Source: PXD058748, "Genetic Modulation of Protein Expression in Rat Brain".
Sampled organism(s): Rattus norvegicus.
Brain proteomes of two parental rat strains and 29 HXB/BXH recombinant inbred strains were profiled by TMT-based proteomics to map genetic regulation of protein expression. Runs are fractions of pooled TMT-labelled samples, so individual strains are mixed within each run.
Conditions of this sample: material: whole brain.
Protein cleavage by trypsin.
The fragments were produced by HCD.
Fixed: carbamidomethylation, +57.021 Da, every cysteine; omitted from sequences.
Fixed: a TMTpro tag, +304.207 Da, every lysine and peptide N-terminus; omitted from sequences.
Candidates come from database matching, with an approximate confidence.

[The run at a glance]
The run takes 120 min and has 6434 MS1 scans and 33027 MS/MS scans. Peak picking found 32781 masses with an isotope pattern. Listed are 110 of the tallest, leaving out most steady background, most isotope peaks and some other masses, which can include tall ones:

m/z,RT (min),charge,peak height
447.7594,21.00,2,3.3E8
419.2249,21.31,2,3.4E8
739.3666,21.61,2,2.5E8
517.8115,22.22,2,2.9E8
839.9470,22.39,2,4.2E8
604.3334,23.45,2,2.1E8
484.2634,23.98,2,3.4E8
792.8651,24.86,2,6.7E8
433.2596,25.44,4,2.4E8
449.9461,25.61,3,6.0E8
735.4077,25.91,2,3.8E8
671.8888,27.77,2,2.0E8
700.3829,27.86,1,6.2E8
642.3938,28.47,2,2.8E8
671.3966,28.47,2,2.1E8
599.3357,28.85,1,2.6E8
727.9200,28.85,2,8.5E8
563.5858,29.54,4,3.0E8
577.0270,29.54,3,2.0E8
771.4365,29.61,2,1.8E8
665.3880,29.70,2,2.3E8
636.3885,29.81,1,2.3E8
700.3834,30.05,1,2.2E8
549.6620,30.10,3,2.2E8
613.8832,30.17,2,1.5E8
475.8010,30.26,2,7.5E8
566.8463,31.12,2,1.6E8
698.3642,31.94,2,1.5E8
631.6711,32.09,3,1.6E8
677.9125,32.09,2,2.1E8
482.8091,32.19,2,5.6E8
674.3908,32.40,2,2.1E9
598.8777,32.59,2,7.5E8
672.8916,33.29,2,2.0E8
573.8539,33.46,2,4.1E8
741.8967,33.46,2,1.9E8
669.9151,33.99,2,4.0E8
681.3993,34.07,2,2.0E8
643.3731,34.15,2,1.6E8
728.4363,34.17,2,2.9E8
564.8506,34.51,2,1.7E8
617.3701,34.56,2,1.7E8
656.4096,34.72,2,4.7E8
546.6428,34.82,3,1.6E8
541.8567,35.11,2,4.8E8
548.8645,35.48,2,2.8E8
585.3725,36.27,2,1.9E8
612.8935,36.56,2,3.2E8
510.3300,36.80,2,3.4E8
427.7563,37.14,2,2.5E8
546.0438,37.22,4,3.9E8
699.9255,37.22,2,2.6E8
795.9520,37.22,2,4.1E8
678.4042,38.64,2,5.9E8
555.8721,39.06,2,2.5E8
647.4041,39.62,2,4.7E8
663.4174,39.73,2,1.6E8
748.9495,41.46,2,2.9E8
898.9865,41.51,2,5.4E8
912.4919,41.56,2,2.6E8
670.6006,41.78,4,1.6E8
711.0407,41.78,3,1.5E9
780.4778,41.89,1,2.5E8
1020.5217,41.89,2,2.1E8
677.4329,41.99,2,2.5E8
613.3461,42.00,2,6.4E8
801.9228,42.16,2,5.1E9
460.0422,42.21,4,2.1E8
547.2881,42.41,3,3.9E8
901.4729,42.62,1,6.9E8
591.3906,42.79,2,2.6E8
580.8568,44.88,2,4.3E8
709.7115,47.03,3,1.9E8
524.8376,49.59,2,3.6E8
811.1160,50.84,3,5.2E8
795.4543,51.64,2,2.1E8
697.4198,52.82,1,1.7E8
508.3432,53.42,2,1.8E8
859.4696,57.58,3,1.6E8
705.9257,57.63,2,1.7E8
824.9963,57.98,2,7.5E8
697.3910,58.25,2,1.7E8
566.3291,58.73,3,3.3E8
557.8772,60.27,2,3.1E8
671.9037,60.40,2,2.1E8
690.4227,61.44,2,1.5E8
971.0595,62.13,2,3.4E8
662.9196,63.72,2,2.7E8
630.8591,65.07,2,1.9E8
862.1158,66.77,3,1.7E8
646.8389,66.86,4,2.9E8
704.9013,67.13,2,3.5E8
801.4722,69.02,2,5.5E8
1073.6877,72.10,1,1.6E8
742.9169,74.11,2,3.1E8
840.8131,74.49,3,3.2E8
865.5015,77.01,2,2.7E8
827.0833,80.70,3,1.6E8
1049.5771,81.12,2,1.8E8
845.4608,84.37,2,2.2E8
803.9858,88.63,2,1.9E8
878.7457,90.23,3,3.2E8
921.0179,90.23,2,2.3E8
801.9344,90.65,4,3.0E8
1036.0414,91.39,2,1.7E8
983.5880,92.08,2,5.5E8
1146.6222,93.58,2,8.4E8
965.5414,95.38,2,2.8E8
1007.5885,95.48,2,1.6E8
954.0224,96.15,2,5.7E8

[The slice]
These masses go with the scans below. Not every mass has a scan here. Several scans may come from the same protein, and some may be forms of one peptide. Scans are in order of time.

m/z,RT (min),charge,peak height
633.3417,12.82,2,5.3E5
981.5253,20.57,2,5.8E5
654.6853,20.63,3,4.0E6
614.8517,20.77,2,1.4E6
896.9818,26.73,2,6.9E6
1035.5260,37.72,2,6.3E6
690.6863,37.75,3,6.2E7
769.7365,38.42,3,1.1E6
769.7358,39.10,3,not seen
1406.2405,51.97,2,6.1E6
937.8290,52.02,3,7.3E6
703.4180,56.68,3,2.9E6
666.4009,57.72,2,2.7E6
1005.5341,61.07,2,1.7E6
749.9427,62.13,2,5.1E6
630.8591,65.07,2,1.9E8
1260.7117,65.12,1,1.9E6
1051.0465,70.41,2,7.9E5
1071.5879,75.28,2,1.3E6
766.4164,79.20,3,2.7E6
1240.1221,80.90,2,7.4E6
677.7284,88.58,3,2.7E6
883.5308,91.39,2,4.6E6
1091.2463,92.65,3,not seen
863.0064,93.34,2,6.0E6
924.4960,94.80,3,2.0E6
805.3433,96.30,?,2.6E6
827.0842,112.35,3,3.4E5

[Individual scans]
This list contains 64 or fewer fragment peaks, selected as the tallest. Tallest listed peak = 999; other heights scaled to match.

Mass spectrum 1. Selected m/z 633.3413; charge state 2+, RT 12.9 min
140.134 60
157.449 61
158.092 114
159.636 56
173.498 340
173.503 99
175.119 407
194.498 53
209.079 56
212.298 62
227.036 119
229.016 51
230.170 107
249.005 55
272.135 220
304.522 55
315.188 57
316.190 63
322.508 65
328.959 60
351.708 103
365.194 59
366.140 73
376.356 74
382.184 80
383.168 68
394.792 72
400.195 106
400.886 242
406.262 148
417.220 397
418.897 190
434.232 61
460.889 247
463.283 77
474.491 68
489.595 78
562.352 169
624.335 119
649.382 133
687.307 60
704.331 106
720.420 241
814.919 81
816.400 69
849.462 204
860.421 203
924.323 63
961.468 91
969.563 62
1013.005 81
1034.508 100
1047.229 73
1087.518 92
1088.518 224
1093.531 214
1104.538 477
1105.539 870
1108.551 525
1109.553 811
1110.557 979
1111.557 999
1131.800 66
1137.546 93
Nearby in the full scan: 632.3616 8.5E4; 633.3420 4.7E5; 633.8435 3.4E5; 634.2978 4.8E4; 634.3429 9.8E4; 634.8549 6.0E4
Ion assignments:
- 175.119: y1
- 417.220: y3
- 704.331: y6
- 860.421: y8
- 406.262: b1
- 463.283: b2
- 562.352: b3
- 649.382: b4
- 720.420: b5
- 849.462: b6
- 158.092: y1-NH3
- 272.135: y2-NH3
- 400.195: y3-NH3
- 687.307: y6-NH3
- 624.335: p-H2O 2+
Assignment: TGVSAEQNR
Assignment confidence: 0.99
Protein: Ribosome binding factor A (Rbfa, D3ZT82)

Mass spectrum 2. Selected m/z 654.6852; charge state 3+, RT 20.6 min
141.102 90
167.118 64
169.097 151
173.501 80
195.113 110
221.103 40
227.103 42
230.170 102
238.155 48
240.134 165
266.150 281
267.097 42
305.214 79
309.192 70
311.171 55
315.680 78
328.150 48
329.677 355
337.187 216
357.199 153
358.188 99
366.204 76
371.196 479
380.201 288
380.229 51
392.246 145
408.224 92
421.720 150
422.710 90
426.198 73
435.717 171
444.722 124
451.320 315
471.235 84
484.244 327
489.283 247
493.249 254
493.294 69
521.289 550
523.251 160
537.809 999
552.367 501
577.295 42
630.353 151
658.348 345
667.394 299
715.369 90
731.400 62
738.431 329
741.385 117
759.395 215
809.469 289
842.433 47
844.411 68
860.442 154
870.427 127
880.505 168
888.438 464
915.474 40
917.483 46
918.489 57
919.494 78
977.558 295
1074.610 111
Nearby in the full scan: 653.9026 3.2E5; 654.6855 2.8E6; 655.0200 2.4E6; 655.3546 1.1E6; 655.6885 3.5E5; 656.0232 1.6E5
Ion assignments:
- 451.320: y1
- 552.367: y2
- 667.394: y3
- 738.431: y4
- 809.469: y5
- 880.505: y6
- 977.558: y7
- 489.283: y7 2+
- 1074.610: y8
- 537.809: y8 2+
- 392.246: b1
- 521.289: b2
- 658.348: b3
- 329.677: b3 2+
- 759.395: b4
- 380.201: b4 2+
- 888.438: b5
- 444.722: b5 2+
- 493.249: b6 2+
- 577.295: b8 2+
- 741.385: b4-H2O
- 371.196: b4-H2O 2+
- 870.427: b5-H2O
- 435.717: b5-H2O 2+
- 484.244: b6-H2O 2+
- 493.294: a2
- 630.353: a3
- 731.400: a4
- 860.442: a5
- 141.102: int. PA-CO
- 167.118: int. PP-CO
- 169.097: int. PA
- 195.113: int. PP
- 227.103: int. EP
- 240.134: int. PAA
- 266.150: int. PPA
- 311.171: int. PAAA
- 328.150: int. TEP
- 337.187: int. PPAA
- 408.224: int. PPAAA
- 426.198: int. PAAAD
- 523.251: int. PPAAAD
- 305.214: intact tag
Assignment: SEHTEPPAAADTK
Assignment confidence: 0.99
Protein: Na(+)/H(+) exchange regulatory cofactor NHE-RF1 (Nherf1, Q9JJ19)

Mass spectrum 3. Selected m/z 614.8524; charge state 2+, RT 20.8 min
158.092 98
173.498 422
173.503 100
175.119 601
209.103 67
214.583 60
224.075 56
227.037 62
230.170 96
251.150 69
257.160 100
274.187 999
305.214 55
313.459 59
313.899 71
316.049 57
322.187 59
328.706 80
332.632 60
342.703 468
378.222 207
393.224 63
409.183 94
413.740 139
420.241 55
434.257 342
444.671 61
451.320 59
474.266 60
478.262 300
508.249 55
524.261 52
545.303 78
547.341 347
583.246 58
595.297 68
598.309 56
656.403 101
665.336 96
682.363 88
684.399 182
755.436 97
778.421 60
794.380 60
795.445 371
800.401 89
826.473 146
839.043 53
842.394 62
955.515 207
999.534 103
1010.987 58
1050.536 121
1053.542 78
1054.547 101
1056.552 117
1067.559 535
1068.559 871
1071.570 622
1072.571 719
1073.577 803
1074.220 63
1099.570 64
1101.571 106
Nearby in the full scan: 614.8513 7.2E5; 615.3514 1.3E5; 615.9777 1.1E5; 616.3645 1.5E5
Ion assignments:
- 175.119: y1
- 274.187: y2
- 474.266: y4
- 545.303: y5
- 682.363: y6
- 795.445: y7
- 434.257: b1
- 547.341: b2
- 684.399: b3
- 755.436: b4
- 378.222: b4 2+
- 826.473: b5
- 413.740: b5 2+
- 955.515: b6
- 478.262: b6 2+
- 158.092: y1-NH3
- 257.160: y2-NH3
- 665.336: y6-NH3
- 778.421: y7-NH3
- 656.403: a3
- 322.187: int. LHA
- 393.224: int. LHAA
- 409.183: int. HAAE
- 305.214: intact tag
Assignment: ELHAAEVR
Assignment confidence: 0.99
Protein: Stathmin-3 (Stmn3, Q9JHU6)

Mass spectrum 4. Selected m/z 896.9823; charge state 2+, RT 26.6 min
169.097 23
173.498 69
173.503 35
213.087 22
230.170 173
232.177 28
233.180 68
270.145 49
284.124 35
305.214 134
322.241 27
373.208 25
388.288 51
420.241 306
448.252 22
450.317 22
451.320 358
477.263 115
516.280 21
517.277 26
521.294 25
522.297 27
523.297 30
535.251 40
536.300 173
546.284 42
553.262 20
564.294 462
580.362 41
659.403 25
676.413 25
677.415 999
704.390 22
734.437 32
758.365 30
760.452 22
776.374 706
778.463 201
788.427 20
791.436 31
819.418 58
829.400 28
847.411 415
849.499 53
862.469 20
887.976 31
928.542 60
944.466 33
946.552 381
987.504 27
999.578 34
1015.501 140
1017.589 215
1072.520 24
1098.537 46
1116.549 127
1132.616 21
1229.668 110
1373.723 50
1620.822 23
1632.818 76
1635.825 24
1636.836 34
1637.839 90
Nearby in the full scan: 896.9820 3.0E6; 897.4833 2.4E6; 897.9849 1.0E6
Ion assignments:
- 451.320: y1
- 580.362: y2
- 677.415: y3
- 778.463: y4
- 849.499: y5
- 946.552: y6
- 1017.589: y7
- 1132.616: y8
- 1229.668: y9
- 1373.723: y11
- 420.241: b1
- 477.263: b2
- 564.294: b3
- 776.374: b5
- 847.411: b6
- 944.466: b7
- 1015.501: b8
- 1116.549: b9
- 659.403: y3-H2O
- 760.452: y4-H2O
- 928.542: y6-H2O
- 999.578: y7-H2O
- 546.284: b3-H2O
- 758.365: b5-H2O
- 829.400: b6-H2O
- 1098.537: b9-H2O
- 536.300: a3
- 819.418: a6
- 987.504: a8
- 887.976: p-H2O 2+
- 169.097: int. AP
- 213.087: int. PD
- 270.145: int. PAT
- 284.124: int. PDA
- 553.262: int. PDAPAT
- 305.214: intact tag
Assignment: DGSPDAPATPEK
Assignment confidence: 0.99
Protein: Microtubule-associated protein 2 (Map2, P15146)

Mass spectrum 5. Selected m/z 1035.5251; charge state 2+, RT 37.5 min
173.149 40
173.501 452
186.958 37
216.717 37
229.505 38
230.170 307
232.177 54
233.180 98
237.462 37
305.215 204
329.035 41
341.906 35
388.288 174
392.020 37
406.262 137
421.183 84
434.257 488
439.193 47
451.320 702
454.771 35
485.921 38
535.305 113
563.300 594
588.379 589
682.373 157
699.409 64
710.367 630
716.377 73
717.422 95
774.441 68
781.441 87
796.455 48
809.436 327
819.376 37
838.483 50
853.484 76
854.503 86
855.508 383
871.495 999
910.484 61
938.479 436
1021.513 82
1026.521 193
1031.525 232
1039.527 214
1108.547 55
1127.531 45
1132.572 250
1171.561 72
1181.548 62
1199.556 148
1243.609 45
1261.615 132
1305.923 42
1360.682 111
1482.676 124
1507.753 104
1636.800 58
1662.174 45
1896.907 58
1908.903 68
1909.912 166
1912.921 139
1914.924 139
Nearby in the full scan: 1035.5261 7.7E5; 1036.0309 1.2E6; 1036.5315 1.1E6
Ion assignments:
- 451.320: y1
- 588.379: y2
- 717.422: y3
- 774.441: y4
- 871.495: y5
- 1031.525: y6
- 1132.572: y7
- 1261.615: y8
- 1360.682: y9
- 1507.753: y10
- 1636.800: y11
- 434.257: b1
- 563.300: b2
- 710.367: b3
- 809.436: b4
- 938.479: b5
- 1039.527: b6
- 1199.556: b7
- 1482.676: b10
- 699.409: y3-H2O
- 853.484: y5-H2O
- 1243.609: y8-H2O
- 1021.513: b6-H2O
- 1181.548: b7-H2O
- 406.262: a1
- 535.305: a2
- 682.373: a3
- 781.441: a4
- 910.484: a5
- 1171.561: a7
- 1026.521: p-H2O 2+
- 421.183: int. PGEH
- 305.215: intact tag
Assignment: EEFVETCPGEHK
Assignment confidence: 0.99
Protein: Microtubule-associated protein 2 (Map2, P15146)

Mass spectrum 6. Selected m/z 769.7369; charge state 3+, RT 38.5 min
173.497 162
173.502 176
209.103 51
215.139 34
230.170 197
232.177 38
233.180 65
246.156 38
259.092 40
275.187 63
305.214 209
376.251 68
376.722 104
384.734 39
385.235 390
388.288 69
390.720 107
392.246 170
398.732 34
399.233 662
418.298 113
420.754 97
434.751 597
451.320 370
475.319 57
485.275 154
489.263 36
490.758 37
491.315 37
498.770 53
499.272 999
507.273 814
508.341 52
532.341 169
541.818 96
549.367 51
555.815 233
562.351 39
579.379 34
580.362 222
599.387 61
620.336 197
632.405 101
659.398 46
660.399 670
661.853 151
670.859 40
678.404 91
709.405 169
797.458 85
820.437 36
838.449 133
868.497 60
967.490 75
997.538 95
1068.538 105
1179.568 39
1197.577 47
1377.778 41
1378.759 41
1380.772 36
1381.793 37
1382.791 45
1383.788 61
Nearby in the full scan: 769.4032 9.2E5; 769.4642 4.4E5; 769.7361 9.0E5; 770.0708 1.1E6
Ion assignments:
- 451.320: y1
- 580.362: y2
- 709.405: y3
- 838.449: y4
- 967.490: y5
- 1068.538: y6
- 1197.577: y7
- 418.298: b1
- 532.341: b2
- 660.399: b3
- 797.458: b4
- 399.233: b4 2+
- 868.497: b5
- 434.751: b5 2+
- 997.538: b6
- 499.272: b6 2+
- 555.815: b7 2+
- 620.336: b8 2+
- 670.859: b9 2+
- 562.351: y2-H2O
- 820.437: y4-H2O
- 1179.568: y7-H2O
- 390.720: b4-NH3 2+
- 490.758: b6-NH3 2+
- 661.853: b9-H2O 2+
- 632.405: a3
- 209.103: int. HA
- 259.092: int. EE
- 305.214: intact tag
Assignment: LNQHAELETEEEEK
Assignment confidence: 0.99
Protein: G protein-activated inward rectifier potassium channel 2 (Kcnj6, P48550)

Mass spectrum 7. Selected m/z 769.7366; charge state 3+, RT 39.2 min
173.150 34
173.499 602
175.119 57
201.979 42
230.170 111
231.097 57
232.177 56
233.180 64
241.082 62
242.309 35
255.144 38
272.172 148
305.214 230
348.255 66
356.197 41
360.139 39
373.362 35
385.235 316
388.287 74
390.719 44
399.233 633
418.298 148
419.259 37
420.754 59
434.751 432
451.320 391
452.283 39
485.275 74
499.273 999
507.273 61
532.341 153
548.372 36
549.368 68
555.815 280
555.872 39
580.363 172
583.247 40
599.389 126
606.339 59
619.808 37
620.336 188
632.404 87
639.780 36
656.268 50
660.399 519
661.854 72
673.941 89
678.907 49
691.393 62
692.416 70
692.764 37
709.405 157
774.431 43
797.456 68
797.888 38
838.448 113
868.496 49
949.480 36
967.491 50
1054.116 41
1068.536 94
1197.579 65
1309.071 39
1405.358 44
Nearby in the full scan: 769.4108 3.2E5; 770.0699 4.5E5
The same precursor as scan 6. Recurring here: that scan's b8 2+, y1, y2, y3, y4, y5, y6 and y7.
Ion assignments:
- 451.320: y1
- 580.363: y2
- 709.405: y3
- 838.448: y4
- 967.491: y5
- 1068.536: y6
- 1197.579: y7
- 418.298: b1
- 532.341: b2
- 660.399: b3
- 797.456: b4
- 399.233: b4 2+
- 868.496: b5
- 434.751: b5 2+
- 499.273: b6 2+
- 555.815: b7 2+
- 620.336: b8 2+
- 691.393: y3-H2O
- 949.480: y5-H2O
- 390.719: b4-NH3 2+
- 661.854: b9-H2O 2+
- 632.404: a3
- 231.097: int. ET
- 360.139: int. ETE
- 305.214: intact tag
Assignment: LNQHAELETEEEEK
Assignment confidence: 0.99
Protein: G protein-activated inward rectifier potassium channel 2 (Kcnj6, P48550)

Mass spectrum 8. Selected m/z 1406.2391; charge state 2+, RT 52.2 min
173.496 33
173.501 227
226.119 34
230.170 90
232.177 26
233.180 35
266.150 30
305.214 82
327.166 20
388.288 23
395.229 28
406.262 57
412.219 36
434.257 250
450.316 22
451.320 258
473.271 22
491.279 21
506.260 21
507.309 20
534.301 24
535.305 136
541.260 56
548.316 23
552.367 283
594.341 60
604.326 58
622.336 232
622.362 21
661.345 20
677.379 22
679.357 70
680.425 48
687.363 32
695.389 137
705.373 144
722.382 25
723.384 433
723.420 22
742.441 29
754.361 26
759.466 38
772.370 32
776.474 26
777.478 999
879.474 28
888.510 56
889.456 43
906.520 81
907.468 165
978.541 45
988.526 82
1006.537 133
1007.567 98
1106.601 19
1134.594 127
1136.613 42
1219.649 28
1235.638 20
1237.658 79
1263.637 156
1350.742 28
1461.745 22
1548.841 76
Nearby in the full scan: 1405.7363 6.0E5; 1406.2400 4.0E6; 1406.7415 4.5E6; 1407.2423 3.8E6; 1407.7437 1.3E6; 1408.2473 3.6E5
Ion assignments:
- 451.320: y1
- 552.367: y2
- 680.425: y3
- 777.478: y4
- 906.520: y5
- 1007.567: y6
- 1136.613: y7
- 1237.658: y8
- 1350.742: y9
- 1548.841: y11
- 434.257: b1
- 535.305: b2
- 622.336: b3
- 723.384: b4
- 907.468: b6
- 1006.537: b7
- 1134.594: b8
- 1263.637: b9
- 1461.745: b11
- 759.466: y4-H2O
- 888.510: y5-H2O
- 1219.649: y8-H2O
- 604.326: b3-H2O
- 705.373: b4-H2O
- 889.456: b6-H2O
- 988.526: b7-H2O
- 406.262: a1
- 507.309: a2
- 594.341: a3
- 695.389: a4
- 879.474: a6
- 978.541: a7
- 1106.601: a8
- 1235.638: a9
- 226.119: int. PQ
- 327.166: int. PQT
- 412.219: int. PSVQ
- 541.260: int. PSVQE
- 305.214: intact tag
Assignment: ETSTPSVQEPTLTETEPQTK
Assignment confidence: 0.99
Protein: Microtubule-associated protein 2 (Map2, P15146)

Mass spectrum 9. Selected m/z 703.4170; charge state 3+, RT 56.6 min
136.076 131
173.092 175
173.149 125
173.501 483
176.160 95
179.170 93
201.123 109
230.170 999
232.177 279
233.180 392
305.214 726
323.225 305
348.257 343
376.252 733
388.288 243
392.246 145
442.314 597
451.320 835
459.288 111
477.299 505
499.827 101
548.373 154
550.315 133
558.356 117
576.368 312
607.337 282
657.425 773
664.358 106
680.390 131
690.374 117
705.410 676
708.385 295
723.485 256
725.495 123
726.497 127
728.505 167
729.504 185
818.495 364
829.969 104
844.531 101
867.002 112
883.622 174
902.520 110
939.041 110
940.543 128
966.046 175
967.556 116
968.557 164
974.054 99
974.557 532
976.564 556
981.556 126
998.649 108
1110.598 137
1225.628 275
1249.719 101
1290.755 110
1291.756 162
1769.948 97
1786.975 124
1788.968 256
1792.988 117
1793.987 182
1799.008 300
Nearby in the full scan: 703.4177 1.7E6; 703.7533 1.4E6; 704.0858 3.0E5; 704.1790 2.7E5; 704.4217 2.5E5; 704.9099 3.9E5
Ion assignments:
- 451.320: y1
- 883.622: y2
- 442.314: y2 2+
- 998.649: y3
- 499.827: y3 2+
- 1290.755: y5
- 867.002: y9 2+
- 376.252: b1
- 477.299: b2
- 576.368: b3
- 705.410: b4
- 818.495: b5
- 981.556: b6
- 1110.598: b7
- 1225.628: b8
- 459.288: b2-H2O
- 558.356: b3-H2O
- 348.257: a1
- 548.373: a3
- 136.076: immonium Y
- 305.214: intact tag
- 1291.756: y5 13C
Assignment: ATVELYEDKK
Assignment confidence: 0.99
Protein: Protein-serine/threonine kinase (Pdk3, A6IPZ9)

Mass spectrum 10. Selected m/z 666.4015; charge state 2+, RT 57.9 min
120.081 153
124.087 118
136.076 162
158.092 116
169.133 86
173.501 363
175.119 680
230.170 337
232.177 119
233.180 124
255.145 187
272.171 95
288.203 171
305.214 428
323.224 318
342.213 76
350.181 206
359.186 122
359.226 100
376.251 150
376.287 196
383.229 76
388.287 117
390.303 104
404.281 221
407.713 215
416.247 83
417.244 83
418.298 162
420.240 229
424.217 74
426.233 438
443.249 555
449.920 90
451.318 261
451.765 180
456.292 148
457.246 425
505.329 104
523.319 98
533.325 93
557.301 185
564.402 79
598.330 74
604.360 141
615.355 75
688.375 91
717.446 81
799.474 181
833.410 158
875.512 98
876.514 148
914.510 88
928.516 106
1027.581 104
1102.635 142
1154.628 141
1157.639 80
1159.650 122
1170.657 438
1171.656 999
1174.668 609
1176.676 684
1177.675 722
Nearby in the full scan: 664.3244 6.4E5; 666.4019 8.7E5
Ion assignments:
- 175.119: y1
- 288.203: y2
- 615.355: y6
- 799.474: y8
- 928.516: y9
- 404.281: b1
- 533.325: b2
- 604.360: b3
- 717.446: b4
- 158.092: y1-NH3
- 342.213: y3-NH3
- 598.330: y6-NH3
- 1027.581: b8-NH3
- 376.287: a1
- 505.329: a2
- 305.214: intact tag
Assignment: VEALNAAALR
Assignment confidence: 0.99
Protein: Spectrin, beta, non-erythrocytic 4 (Sptbn4, A0A0G2K677)

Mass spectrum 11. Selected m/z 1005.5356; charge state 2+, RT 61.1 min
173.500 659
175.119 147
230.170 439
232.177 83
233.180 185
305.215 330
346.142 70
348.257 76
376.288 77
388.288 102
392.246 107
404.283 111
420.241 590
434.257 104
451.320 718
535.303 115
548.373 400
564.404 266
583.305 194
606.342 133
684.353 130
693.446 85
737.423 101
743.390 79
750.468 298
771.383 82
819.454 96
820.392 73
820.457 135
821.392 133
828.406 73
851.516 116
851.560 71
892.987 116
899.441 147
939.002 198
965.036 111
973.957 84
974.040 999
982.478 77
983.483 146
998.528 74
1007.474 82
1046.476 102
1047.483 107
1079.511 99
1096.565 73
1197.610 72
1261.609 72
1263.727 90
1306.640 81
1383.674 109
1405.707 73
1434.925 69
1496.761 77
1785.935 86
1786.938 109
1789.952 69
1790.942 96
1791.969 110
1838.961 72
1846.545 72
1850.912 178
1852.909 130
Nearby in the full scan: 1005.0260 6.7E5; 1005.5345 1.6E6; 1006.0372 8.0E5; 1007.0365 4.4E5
Ion assignments:
- 451.320: y1
- 564.404: y2
- 693.446: y3
- 750.468: y4
- 851.516: y5
- 420.241: b1
- 583.305: b2
- 684.353: b3
- 771.383: b4
- 828.406: b5
- 899.441: b6
- 1046.476: b7
- 982.478: b7-CH4SO
- 392.246: a1
- 743.390: a4
- 305.215: intact tag
- 1047.483: b7 13C
Assignment: DYTSGAM[+15.9949]LTGELK
Assignment confidence: 0.99
Protein: Tryptophan--tRNA ligase, cytoplasmic (Wars1, Q6P7B0)

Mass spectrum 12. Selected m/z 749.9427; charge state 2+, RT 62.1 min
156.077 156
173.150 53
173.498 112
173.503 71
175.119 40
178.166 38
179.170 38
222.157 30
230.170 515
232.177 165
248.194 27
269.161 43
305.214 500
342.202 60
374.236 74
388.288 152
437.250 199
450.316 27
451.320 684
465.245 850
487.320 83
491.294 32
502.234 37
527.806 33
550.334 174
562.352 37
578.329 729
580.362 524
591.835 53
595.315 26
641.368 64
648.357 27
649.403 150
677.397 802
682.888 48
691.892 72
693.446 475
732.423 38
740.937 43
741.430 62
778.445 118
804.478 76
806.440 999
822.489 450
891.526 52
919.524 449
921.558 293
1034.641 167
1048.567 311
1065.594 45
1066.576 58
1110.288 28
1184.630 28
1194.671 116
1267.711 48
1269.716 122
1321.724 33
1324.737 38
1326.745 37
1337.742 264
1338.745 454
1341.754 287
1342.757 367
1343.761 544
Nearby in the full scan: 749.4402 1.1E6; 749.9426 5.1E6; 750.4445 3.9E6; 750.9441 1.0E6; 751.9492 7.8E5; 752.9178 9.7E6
Ion assignments:
- 451.320: y1
- 580.362: y2
- 693.446: y3
- 822.489: y4
- 921.558: y5
- 1034.641: y6
- 465.245: b1
- 578.329: b2
- 677.397: b3
- 806.440: b4
- 919.524: b5
- 1048.567: b6
- 562.352: y2-H2O
- 804.478: y4-H2O
- 437.250: a1
- 550.334: a2
- 649.403: a3
- 778.445: a4
- 891.526: a5
- 740.937: p-H2O 2+
- 741.430: p-NH3 2+
- 342.202: int. LVE
- 305.214: intact tag
Assignment: CLVELEK
Assignment confidence: 0.55

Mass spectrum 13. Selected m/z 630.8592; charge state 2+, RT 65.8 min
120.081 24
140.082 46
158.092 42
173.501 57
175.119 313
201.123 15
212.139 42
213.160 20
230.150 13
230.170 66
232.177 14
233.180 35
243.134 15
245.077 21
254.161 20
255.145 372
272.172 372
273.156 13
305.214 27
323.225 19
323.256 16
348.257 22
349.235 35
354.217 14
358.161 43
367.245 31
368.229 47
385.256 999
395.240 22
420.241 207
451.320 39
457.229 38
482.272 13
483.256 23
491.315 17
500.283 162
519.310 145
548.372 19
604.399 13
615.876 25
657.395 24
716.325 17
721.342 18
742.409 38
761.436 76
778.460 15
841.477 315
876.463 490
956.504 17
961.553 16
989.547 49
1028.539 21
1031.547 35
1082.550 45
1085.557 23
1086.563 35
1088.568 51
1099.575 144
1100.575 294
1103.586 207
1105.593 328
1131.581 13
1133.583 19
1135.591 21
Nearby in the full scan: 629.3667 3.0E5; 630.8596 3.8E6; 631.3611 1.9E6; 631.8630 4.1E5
Ion assignments:
- 175.119: y1
- 272.172: y2
- 385.256: y3
- 500.283: y4
- 742.409: y6
- 841.477: y7
- 420.241: b1
- 519.310: b2
- 761.436: b4
- 876.463: b5
- 989.547: b6
- 158.092: y1-NH3
- 254.161: y2-H2O
- 255.145: y2-NH3
- 367.245: y3-H2O
- 368.229: y3-NH3
- 482.272: y4-H2O
- 483.256: y4-NH3
- 491.315: a2
- 604.399: a3
- 961.553: a6
- 213.160: int. VL
- 243.134: int. LE
- 245.077: int. ED
- 358.161: int. LED
- 457.229: int. VLED
- 305.214: intact tag
Assignment: DVLEDIPR
Assignment confidence: 0.99
Protein: Microtubule-associated protein 2 (Map2, P15146)

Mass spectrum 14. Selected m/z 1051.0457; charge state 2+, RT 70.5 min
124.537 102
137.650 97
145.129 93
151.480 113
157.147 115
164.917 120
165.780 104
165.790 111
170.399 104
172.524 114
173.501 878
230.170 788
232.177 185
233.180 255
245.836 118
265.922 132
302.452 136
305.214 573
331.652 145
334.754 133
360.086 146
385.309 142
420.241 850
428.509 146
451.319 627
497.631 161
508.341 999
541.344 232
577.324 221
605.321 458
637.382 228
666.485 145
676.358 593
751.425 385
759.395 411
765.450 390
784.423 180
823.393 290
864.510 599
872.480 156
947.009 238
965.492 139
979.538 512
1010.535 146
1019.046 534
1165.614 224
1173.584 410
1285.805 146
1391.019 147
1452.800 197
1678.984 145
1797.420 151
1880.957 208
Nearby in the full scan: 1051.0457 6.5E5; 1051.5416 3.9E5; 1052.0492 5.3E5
Ion assignments:
- 451.319: y1
- 508.341: y2
- 637.382: y3
- 751.425: y4
- 864.510: y5
- 979.538: y6
- 1165.614: y7
- 420.241: b1
- 605.321: b3
- 676.358: b4
- 823.393: b5
- 759.395: b5-CH4SO
- 872.480: b6-CH4SO
- 1173.584: b8-CH4SO
- 577.324: a3
- 1019.046: p-CH4SO 2+
- 305.214: intact tag
Assignment: DGQAM[+15.9949]LWDLNEGK
Assignment confidence: 0.99
Protein: Small ribosomal subunit protein RACK1 (Rack1, P63245)

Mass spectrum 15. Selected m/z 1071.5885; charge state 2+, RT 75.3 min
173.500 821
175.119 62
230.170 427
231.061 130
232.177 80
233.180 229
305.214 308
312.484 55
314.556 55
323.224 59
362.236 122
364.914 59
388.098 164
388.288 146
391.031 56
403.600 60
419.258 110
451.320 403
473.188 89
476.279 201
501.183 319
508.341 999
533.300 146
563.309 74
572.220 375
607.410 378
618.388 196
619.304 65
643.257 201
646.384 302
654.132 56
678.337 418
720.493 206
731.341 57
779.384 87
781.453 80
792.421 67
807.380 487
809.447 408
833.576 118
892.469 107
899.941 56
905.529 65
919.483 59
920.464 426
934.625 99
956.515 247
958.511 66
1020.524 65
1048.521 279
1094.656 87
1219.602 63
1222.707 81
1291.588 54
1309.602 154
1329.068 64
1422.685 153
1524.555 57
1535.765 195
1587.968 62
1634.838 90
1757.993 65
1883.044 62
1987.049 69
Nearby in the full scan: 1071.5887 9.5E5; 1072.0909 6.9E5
Ion assignments:
- 451.320: y1
- 508.341: y2
- 607.410: y3
- 720.493: y4
- 833.576: y5
- 934.625: y6
- 1094.656: y7
- 1222.707: y8
- 362.236: b1
- 476.279: b2
- 563.309: b3
- 678.337: b4
- 807.380: b5
- 920.464: b6
- 1048.521: b7
- 1309.602: b9
- 1422.685: b10
- 1535.765: b11
- 1634.838: b12
- 1291.588: b9-H2O
- 779.384: a5
- 892.469: a6
- 1020.524: a7
- 305.214: intact tag
Assignment: GNSDELQCTLLVGK
Assignment confidence: 0.99
Protein: RIMS-binding protein 2 (Rimbp2, Q9JIR1)

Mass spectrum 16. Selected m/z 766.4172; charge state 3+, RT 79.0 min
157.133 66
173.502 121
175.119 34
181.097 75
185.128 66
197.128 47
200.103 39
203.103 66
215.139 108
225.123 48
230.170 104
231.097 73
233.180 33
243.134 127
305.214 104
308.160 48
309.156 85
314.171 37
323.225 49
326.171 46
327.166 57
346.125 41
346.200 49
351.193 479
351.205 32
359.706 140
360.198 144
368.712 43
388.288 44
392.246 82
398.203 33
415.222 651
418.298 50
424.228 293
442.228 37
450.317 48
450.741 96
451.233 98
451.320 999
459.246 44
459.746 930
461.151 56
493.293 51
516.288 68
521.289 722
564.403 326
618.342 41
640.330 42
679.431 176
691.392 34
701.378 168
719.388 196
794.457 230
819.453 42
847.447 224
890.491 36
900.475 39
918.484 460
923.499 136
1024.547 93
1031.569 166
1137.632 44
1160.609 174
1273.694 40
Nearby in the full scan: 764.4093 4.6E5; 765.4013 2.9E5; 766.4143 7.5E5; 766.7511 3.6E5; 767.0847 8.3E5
Ion assignments:
- 451.320: y1
- 564.403: y2
- 679.431: y3
- 794.457: y4
- 923.499: y5
- 1024.547: y6
- 1137.632: y7
- 392.246: b1
- 521.289: b2
- 618.342: b3
- 719.388: b4
- 847.447: b5
- 918.484: b6
- 1031.569: b7
- 1160.609: b8
- 1273.694: b9
- 701.378: b4-H2O
- 900.475: b6-H2O
- 493.293: a2
- 691.392: a4
- 819.453: a5
- 890.491: a6
- 157.133: int. AL-CO
- 185.128: int. AL
- 197.128: int. LT-H2O
- 200.103: int. QA
- 203.103: int. TE-CO
- 215.139: int. LT
- 225.123: int. LE-H2O
- 231.097: int. TE
- 243.134: int. LE
- 309.156: int. PTQ-H2O
- 314.171: int. ALE
- 327.166: int. PTQ
- 346.125: int. TED
- 398.203: int. PTQA
- 442.228: int. QALE
- 461.151: int. TEDD
- 640.330: int. PTQALE
- 305.214: intact tag
Assignment: SEPTQALELTEDDIK
Assignment confidence: 0.99
Protein: Thioredoxin-like protein 1 (Txnl1, Q920J4)

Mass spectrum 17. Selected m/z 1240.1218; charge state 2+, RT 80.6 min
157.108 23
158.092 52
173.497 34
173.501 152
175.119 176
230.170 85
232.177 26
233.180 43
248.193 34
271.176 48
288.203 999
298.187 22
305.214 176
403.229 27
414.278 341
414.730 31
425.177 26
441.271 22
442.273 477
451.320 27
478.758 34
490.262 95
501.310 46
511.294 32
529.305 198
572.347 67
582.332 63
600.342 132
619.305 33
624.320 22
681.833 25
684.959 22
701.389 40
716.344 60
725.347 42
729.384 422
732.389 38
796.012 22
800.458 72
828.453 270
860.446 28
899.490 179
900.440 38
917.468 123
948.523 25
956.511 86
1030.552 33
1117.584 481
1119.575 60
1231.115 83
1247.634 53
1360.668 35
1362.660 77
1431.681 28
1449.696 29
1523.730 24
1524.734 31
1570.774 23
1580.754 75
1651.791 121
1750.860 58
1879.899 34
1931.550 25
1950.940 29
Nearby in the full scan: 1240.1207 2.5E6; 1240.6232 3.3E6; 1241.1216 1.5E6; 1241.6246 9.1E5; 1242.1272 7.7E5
Ion assignments:
- 175.119: y1
- 288.203: y2
- 403.229: y3
- 490.262: y4
- 619.305: y5
- 732.389: y6
- 860.446: y7
- 917.468: y8
- 1030.552: y9
- 1117.584: y10
- 1360.668: y12
- 1523.730: y13
- 1580.754: y14
- 1651.791: y15
- 1750.860: y16
- 1879.899: y17
- 1950.940: y18
- 442.273: b1
- 529.305: b2
- 600.342: b3
- 729.384: b4
- 828.453: b5
- 899.490: b6
- 956.511: b7
- 1119.575: b8
- 1247.634: b9
- 1362.660: b10
- 681.833: b10 2+
- 1449.696: b11
- 725.347: b11 2+
- 157.108: y1-H2O
- 158.092: y1-NH3
- 271.176: y2-NH3
- 900.440: y8-NH3
- 511.294: b2-H2O
- 582.332: b3-H2O
- 1431.681: b11-H2O
- 716.344: b11-H2O 2+
- 414.278: a1
- 501.310: a2
- 572.347: a3
- 701.389: a4
- 800.458: a5
- 1231.115: p-H2O 2+
- 305.214: intact tag
- 1524.734: y13 13C
Assignment: HSAEVAGYQDSIGQLESDLR
Assignment confidence: 0.99
Protein: Alpha-internexin (Ina, P23565)

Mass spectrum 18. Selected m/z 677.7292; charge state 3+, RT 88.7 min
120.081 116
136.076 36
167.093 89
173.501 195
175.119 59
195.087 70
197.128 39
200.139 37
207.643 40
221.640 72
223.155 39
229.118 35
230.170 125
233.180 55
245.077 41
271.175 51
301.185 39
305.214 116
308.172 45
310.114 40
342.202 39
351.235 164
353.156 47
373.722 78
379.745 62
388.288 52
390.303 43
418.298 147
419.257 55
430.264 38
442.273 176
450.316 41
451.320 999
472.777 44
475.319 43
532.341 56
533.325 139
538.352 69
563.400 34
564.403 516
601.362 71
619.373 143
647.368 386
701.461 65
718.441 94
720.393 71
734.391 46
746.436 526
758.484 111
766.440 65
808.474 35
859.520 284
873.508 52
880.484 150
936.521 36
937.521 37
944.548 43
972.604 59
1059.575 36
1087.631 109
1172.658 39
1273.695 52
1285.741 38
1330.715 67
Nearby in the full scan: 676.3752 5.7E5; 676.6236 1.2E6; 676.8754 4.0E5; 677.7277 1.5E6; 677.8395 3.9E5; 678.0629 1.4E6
Ion assignments:
- 451.320: y1
- 564.403: y2
- 701.461: y3
- 351.235: y3 2+
- 758.484: y4
- 379.745: y4 2+
- 873.508: y5
- 944.548: y6
- 472.777: y6 2+
- 1059.575: y7
- 1172.658: y8
- 1285.741: y9
- 418.298: b1
- 533.325: b2
- 647.368: b3
- 746.436: b4
- 859.520: b5
- 972.604: b6
- 1087.631: b7
- 1273.695: b9
- 1330.715: b10
- 734.391: b11 2+
- 390.303: a1
- 619.373: a3
- 718.441: a4
- 167.093: int. GH-CO
- 195.087: int. GH
- 229.118: int. LD
- 308.172: int. GHI
- 310.114: int. DGH
- 342.202: int. LLD
- 305.214: intact tag
Assignment: LDNVLLDADGHIK
Assignment confidence: 0.99
Protein: Protein kinase C zeta type (Prkcz, P09217)

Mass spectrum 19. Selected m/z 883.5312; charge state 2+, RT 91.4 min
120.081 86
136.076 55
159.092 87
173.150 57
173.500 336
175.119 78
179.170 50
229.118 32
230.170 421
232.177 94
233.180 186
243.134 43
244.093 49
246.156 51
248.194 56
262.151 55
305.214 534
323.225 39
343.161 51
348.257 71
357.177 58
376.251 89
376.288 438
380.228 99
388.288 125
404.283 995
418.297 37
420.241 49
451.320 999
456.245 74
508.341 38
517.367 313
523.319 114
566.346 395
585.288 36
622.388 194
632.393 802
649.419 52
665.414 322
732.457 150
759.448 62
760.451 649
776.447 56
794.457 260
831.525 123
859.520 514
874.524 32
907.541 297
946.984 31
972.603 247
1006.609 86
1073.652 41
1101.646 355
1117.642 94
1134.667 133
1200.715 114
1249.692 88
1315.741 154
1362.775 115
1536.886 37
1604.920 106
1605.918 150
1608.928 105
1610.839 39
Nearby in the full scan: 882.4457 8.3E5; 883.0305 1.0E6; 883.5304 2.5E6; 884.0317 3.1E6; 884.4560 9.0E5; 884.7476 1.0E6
Ion assignments:
- 451.320: y1
- 566.346: y2
- 665.414: y3
- 794.457: y4
- 907.541: y5
- 1006.609: y6
- 1134.667: y7
- 1249.692: y8
- 1362.775: y9
- 404.283: b1
- 517.367: b2
- 632.393: b3
- 760.451: b4
- 859.520: b5
- 972.603: b6
- 1101.646: b7
- 1200.715: b8
- 1315.741: b9
- 776.447: y4-H2O
- 1117.642: y7-NH3
- 376.288: a1
- 732.457: a4
- 831.525: a5
- 1073.652: a7
- 874.524: p-H2O 2+
- 229.118: int. LD
- 243.134: int. LE
- 244.093: int. DQ
- 343.161: int. DQV
- 357.177: int. LDQ
- 456.245: int. LDQV
- 305.214: intact tag
Assignment: VLDQVLEVDK
Assignment confidence: 0.99
Protein: Spectrin, beta, non-erythrocytic 4 (Sptbn4, A0A0G2K677)

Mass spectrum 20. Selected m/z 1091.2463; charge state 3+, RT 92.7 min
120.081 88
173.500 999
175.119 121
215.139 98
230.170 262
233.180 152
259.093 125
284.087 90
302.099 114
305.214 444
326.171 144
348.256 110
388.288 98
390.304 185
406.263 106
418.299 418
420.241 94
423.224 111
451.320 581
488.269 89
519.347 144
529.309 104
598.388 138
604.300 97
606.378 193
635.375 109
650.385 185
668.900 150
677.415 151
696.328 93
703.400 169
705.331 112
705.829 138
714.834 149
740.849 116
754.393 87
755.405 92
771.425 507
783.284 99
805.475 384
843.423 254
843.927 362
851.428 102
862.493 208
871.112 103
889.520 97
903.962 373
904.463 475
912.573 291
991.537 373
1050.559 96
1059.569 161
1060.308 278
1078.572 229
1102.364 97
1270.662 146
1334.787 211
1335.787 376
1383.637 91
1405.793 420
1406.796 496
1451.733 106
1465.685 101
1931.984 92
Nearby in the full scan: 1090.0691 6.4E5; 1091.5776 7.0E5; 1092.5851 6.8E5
Ion assignments:
- 175.119: y1
- 771.425: y7
- 1405.793: y13
- 703.400: y13 2+
- 406.263: b1
- 519.347: b2
- 606.378: b3
- 677.415: b4
- 805.475: b5
- 862.493: b6
- 991.537: b7
- 1078.572: b8
- 488.269: y4-H2O
- 754.393: y7-NH3
- 326.171: int. PDL
- 423.224: int. IPPD
- 635.375: int. PPDLLV
- 305.214: intact tag
- 1406.796: y13 13C
Assignment: TLSAQGESM[+15.9949]DSALAAIPPDLLVPPAPHPR
Assignment confidence: 0.90
Protein: RIMS-binding protein 2 (Rimbp2, Q9JIR1)

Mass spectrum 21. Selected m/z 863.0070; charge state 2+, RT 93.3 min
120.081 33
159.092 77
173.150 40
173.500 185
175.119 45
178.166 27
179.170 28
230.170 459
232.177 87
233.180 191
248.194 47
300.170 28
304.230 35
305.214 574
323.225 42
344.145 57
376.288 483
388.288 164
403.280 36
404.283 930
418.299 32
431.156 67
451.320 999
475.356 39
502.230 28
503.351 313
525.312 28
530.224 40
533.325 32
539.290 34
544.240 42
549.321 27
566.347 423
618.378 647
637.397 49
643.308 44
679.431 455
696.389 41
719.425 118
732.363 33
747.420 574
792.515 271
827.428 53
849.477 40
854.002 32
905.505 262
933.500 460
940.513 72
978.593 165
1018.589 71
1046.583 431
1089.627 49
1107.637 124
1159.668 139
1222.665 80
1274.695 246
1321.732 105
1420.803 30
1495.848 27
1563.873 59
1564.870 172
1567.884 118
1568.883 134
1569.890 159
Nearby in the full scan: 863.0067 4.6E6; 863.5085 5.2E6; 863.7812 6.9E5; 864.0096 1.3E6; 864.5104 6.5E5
Ion assignments:
- 451.320: y1
- 566.347: y2
- 679.431: y3
- 792.515: y4
- 978.593: y5
- 1107.637: y6
- 1222.665: y7
- 1321.732: y8
- 404.283: b1
- 503.351: b2
- 618.378: b3
- 747.420: b4
- 933.500: b5
- 1046.583: b6
- 1159.668: b7
- 1274.695: b8
- 549.321: y2-NH3
- 1089.627: y6-H2O
- 376.288: a1
- 475.356: a2
- 719.425: a4
- 905.505: a5
- 1018.589: a6
- 854.002: p-H2O 2+
- 300.170: int. WL
- 344.145: int. VDE
- 431.156: int. DEW
- 530.224: int. VDEW
- 544.240: int. DEWL
- 159.092: immonium W
- 305.214: intact tag
Assignment: VVDEWLLDK
Assignment confidence: 0.99
Protein: Neurexin-1 (Nrxn1, Q63372) (or a close relative)
Looks chimeric with: IDYMLHAEEGLCPDWK (3+, m/z 862.44): b2 533.325, y2 637.397, b3 696.389, b4 827.428, y4 849.477, b5 940.513

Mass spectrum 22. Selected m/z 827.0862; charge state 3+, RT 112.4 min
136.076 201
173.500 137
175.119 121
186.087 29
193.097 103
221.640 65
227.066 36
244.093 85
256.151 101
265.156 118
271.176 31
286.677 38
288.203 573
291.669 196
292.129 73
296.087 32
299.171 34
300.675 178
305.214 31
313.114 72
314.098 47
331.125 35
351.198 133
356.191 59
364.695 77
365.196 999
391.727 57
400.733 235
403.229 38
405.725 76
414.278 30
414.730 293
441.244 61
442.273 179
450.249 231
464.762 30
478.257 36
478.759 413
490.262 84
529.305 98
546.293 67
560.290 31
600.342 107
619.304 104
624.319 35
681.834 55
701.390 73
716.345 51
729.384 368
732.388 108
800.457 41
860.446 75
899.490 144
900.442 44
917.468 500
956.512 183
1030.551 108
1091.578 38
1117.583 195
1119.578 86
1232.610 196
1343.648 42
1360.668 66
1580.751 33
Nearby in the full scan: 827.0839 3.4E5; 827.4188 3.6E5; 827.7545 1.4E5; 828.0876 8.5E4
The same neutral mass as scan 17, in a different charge state, but 32 min later. The peaks in common include scan 17's y5, y6, y7, y8, y9, y10, y12 and y14.
Ion assignments:
- 175.119: y1
- 288.203: y2
- 403.229: y3
- 490.262: y4
- 619.304: y5
- 732.388: y6
- 860.446: y7
- 917.468: y8
- 1030.551: y9
- 1117.583: y10
- 1232.610: y11
- 1360.668: y12
- 1580.751: y14
- 442.273: b1
- 221.640: b1 2+
- 529.305: b2
- 265.156: b2 2+
- 600.342: b3
- 300.675: b3 2+
- 729.384: b4
- 365.196: b4 2+
- 414.730: b5 2+
- 899.490: b6
- 450.249: b6 2+
- 956.512: b7
- 478.759: b7 2+
- 1119.578: b8
- 560.290: b8 2+
- 624.319: b9 2+
- 681.834: b10 2+
- 271.176: y2-NH3
- 900.442: y8-NH3
- 1343.648: y12-NH3
- 256.151: b2-H2O 2+
- 291.669: b3-H2O 2+
- 356.191: b4-H2O 2+
- 405.725: b5-H2O 2+
- 441.244: b6-H2O 2+
- 716.345: b11-H2O 2+
- 414.278: a1
- 701.390: a4
- 1091.578: a8
- 186.087: int. GQ
- 244.093: int. QD
- 292.129: int. YQ
- 299.171: int. IGQ
- 313.114: int. QDS-H2O
- 331.125: int. QDS
- 136.076: immonium Y
- 305.214: intact tag
Assignment: HSAEVAGYQDSIGQLESDLR
Assignment confidence: 0.99
Protein: Alpha-internexin (Ina, P23565)

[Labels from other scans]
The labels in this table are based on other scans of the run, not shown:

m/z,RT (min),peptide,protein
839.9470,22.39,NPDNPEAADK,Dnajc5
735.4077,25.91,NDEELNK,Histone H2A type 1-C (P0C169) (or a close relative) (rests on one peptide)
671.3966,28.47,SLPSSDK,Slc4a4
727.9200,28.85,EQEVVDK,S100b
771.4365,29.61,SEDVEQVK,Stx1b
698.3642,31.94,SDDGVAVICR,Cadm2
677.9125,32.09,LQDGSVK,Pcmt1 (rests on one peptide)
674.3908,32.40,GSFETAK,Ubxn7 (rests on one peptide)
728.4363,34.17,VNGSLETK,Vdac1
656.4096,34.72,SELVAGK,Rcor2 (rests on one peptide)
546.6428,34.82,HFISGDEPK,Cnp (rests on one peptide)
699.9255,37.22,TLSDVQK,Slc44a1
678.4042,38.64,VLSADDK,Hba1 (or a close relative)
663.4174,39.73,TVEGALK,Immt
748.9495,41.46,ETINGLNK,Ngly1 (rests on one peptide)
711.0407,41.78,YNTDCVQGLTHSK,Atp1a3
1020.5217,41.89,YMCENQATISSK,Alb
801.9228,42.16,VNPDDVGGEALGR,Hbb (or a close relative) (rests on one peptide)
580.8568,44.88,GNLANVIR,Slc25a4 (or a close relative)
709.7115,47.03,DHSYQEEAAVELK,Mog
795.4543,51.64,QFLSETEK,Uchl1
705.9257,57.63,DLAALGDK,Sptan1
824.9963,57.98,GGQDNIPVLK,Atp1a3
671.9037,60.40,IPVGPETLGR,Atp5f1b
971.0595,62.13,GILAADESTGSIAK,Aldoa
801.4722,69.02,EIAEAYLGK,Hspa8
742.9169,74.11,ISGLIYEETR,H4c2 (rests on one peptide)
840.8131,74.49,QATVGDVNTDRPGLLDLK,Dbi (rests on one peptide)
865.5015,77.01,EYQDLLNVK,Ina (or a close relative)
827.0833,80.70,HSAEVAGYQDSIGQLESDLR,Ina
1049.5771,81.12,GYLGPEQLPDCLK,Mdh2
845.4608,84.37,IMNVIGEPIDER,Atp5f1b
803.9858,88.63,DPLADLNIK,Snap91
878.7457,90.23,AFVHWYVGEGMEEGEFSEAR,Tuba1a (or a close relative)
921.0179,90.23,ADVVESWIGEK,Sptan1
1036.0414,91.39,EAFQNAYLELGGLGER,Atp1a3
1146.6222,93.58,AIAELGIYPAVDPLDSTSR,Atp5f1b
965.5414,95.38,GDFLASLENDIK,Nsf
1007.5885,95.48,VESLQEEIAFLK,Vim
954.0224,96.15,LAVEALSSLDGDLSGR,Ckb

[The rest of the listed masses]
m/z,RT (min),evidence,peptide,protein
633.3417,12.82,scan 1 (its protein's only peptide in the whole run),TGVSAEQNR,Rbfa (rests on one peptide)
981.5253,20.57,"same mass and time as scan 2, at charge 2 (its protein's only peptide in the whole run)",SEHTEPPAAADTK,Nherf1 (rests on one peptide)
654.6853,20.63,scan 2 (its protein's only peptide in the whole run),SEHTEPPAAADTK,Nherf1 (rests on one peptide)
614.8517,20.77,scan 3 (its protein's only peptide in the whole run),ELHAAEVR,Stmn3 (rests on one peptide)
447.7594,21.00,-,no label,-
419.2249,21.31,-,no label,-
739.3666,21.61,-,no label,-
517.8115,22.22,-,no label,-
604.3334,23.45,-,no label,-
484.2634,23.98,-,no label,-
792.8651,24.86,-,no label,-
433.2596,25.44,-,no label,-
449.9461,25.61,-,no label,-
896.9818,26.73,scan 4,DGSPDAPATPEK,Map2
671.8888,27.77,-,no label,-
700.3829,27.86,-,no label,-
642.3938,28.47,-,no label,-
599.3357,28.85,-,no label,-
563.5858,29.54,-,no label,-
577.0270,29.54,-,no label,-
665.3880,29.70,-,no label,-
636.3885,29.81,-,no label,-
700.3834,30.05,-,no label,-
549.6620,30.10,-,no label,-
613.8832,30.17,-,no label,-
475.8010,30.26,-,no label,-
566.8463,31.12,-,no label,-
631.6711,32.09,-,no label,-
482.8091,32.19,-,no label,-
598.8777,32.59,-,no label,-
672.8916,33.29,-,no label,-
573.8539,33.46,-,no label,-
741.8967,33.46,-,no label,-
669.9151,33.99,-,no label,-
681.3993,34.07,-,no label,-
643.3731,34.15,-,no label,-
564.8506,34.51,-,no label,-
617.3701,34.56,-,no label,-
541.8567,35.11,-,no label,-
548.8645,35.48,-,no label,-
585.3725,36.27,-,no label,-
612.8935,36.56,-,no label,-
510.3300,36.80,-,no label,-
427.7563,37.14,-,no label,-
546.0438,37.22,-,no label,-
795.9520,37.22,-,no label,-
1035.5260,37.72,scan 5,EEFVETCPGEHK,Map2
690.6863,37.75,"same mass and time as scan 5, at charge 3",EEFVETCPGEHK,Map2
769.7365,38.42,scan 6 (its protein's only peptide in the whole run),LNQHAELETEEEEK,Kcnj6 (rests on one peptide)
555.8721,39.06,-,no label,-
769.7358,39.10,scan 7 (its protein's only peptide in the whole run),LNQHAELETEEEEK,Kcnj6 (rests on one peptide)
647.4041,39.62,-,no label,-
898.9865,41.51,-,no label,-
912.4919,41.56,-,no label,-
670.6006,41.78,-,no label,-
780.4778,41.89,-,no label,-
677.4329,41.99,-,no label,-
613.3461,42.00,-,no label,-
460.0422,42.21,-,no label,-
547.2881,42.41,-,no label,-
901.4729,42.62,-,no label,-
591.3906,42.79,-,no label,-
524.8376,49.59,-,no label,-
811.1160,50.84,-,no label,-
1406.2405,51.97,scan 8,ETSTPSVQEPTLTETEPQTK,Map2
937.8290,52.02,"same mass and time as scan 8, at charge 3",ETSTPSVQEPTLTETEPQTK,Map2
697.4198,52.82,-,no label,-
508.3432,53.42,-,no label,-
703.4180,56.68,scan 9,ATVELYEDKK,Pdk3
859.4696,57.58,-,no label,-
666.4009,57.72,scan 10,VEALNAAALR,Sptbn4
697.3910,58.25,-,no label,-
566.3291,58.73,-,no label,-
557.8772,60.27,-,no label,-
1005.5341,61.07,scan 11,DYTSGAM[+15.9949]LTGELK,Wars1
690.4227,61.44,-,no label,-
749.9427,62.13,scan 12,CLVELEK (uncertain),-
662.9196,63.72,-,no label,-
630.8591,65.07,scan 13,DVLEDIPR,Map2
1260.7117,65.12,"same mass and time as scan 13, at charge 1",DVLEDIPR,Map2
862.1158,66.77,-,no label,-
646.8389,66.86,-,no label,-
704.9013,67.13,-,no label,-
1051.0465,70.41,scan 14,DGQAM[+15.9949]LWDLNEGK,Rack1
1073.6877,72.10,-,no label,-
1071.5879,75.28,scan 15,GNSDELQCTLLVGK,Rimbp2
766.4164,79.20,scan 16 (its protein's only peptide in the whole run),SEPTQALELTEDDIK,Txnl1 (rests on one peptide)
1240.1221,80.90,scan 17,HSAEVAGYQDSIGQLESDLR,Ina
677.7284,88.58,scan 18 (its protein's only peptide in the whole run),LDNVLLDADGHIK,Prkcz (rests on one peptide)
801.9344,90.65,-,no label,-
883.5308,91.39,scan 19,VLDQVLEVDK,Sptbn4
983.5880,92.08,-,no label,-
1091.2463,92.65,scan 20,TLSAQGESM[+15.9949]DSALAAIPPDLLVPPAPHPR,Rimbp2
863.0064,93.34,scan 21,VVDEWLLDK,Nrxn1 (or a close relative)
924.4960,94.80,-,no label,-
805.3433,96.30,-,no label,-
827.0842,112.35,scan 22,HSAEVAGYQDSIGQLESDLR,Ina

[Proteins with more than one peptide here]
- Scans 4, 5, 8 and 13: 4 peptides of Microtubule-associated protein 2 (Map2, P15146). These scans cover residues 296-303, 422-441, 1274-1285 and 1351-1362 of its 1861 residues.
- Scans 10 and 19: 2 peptides of Spectrin, beta, non-erythrocytic 4 (Sptbn4, A0A0G2K677). These scans cover residues 349-358 and 640-649 of its 2609 residues.
- Scans 15 and 20: 2 peptides of RIMS-binding protein 2 (Rimbp2, Q9JIR1). These scans cover residues 372-385 and 563-591 of its 1049 residues.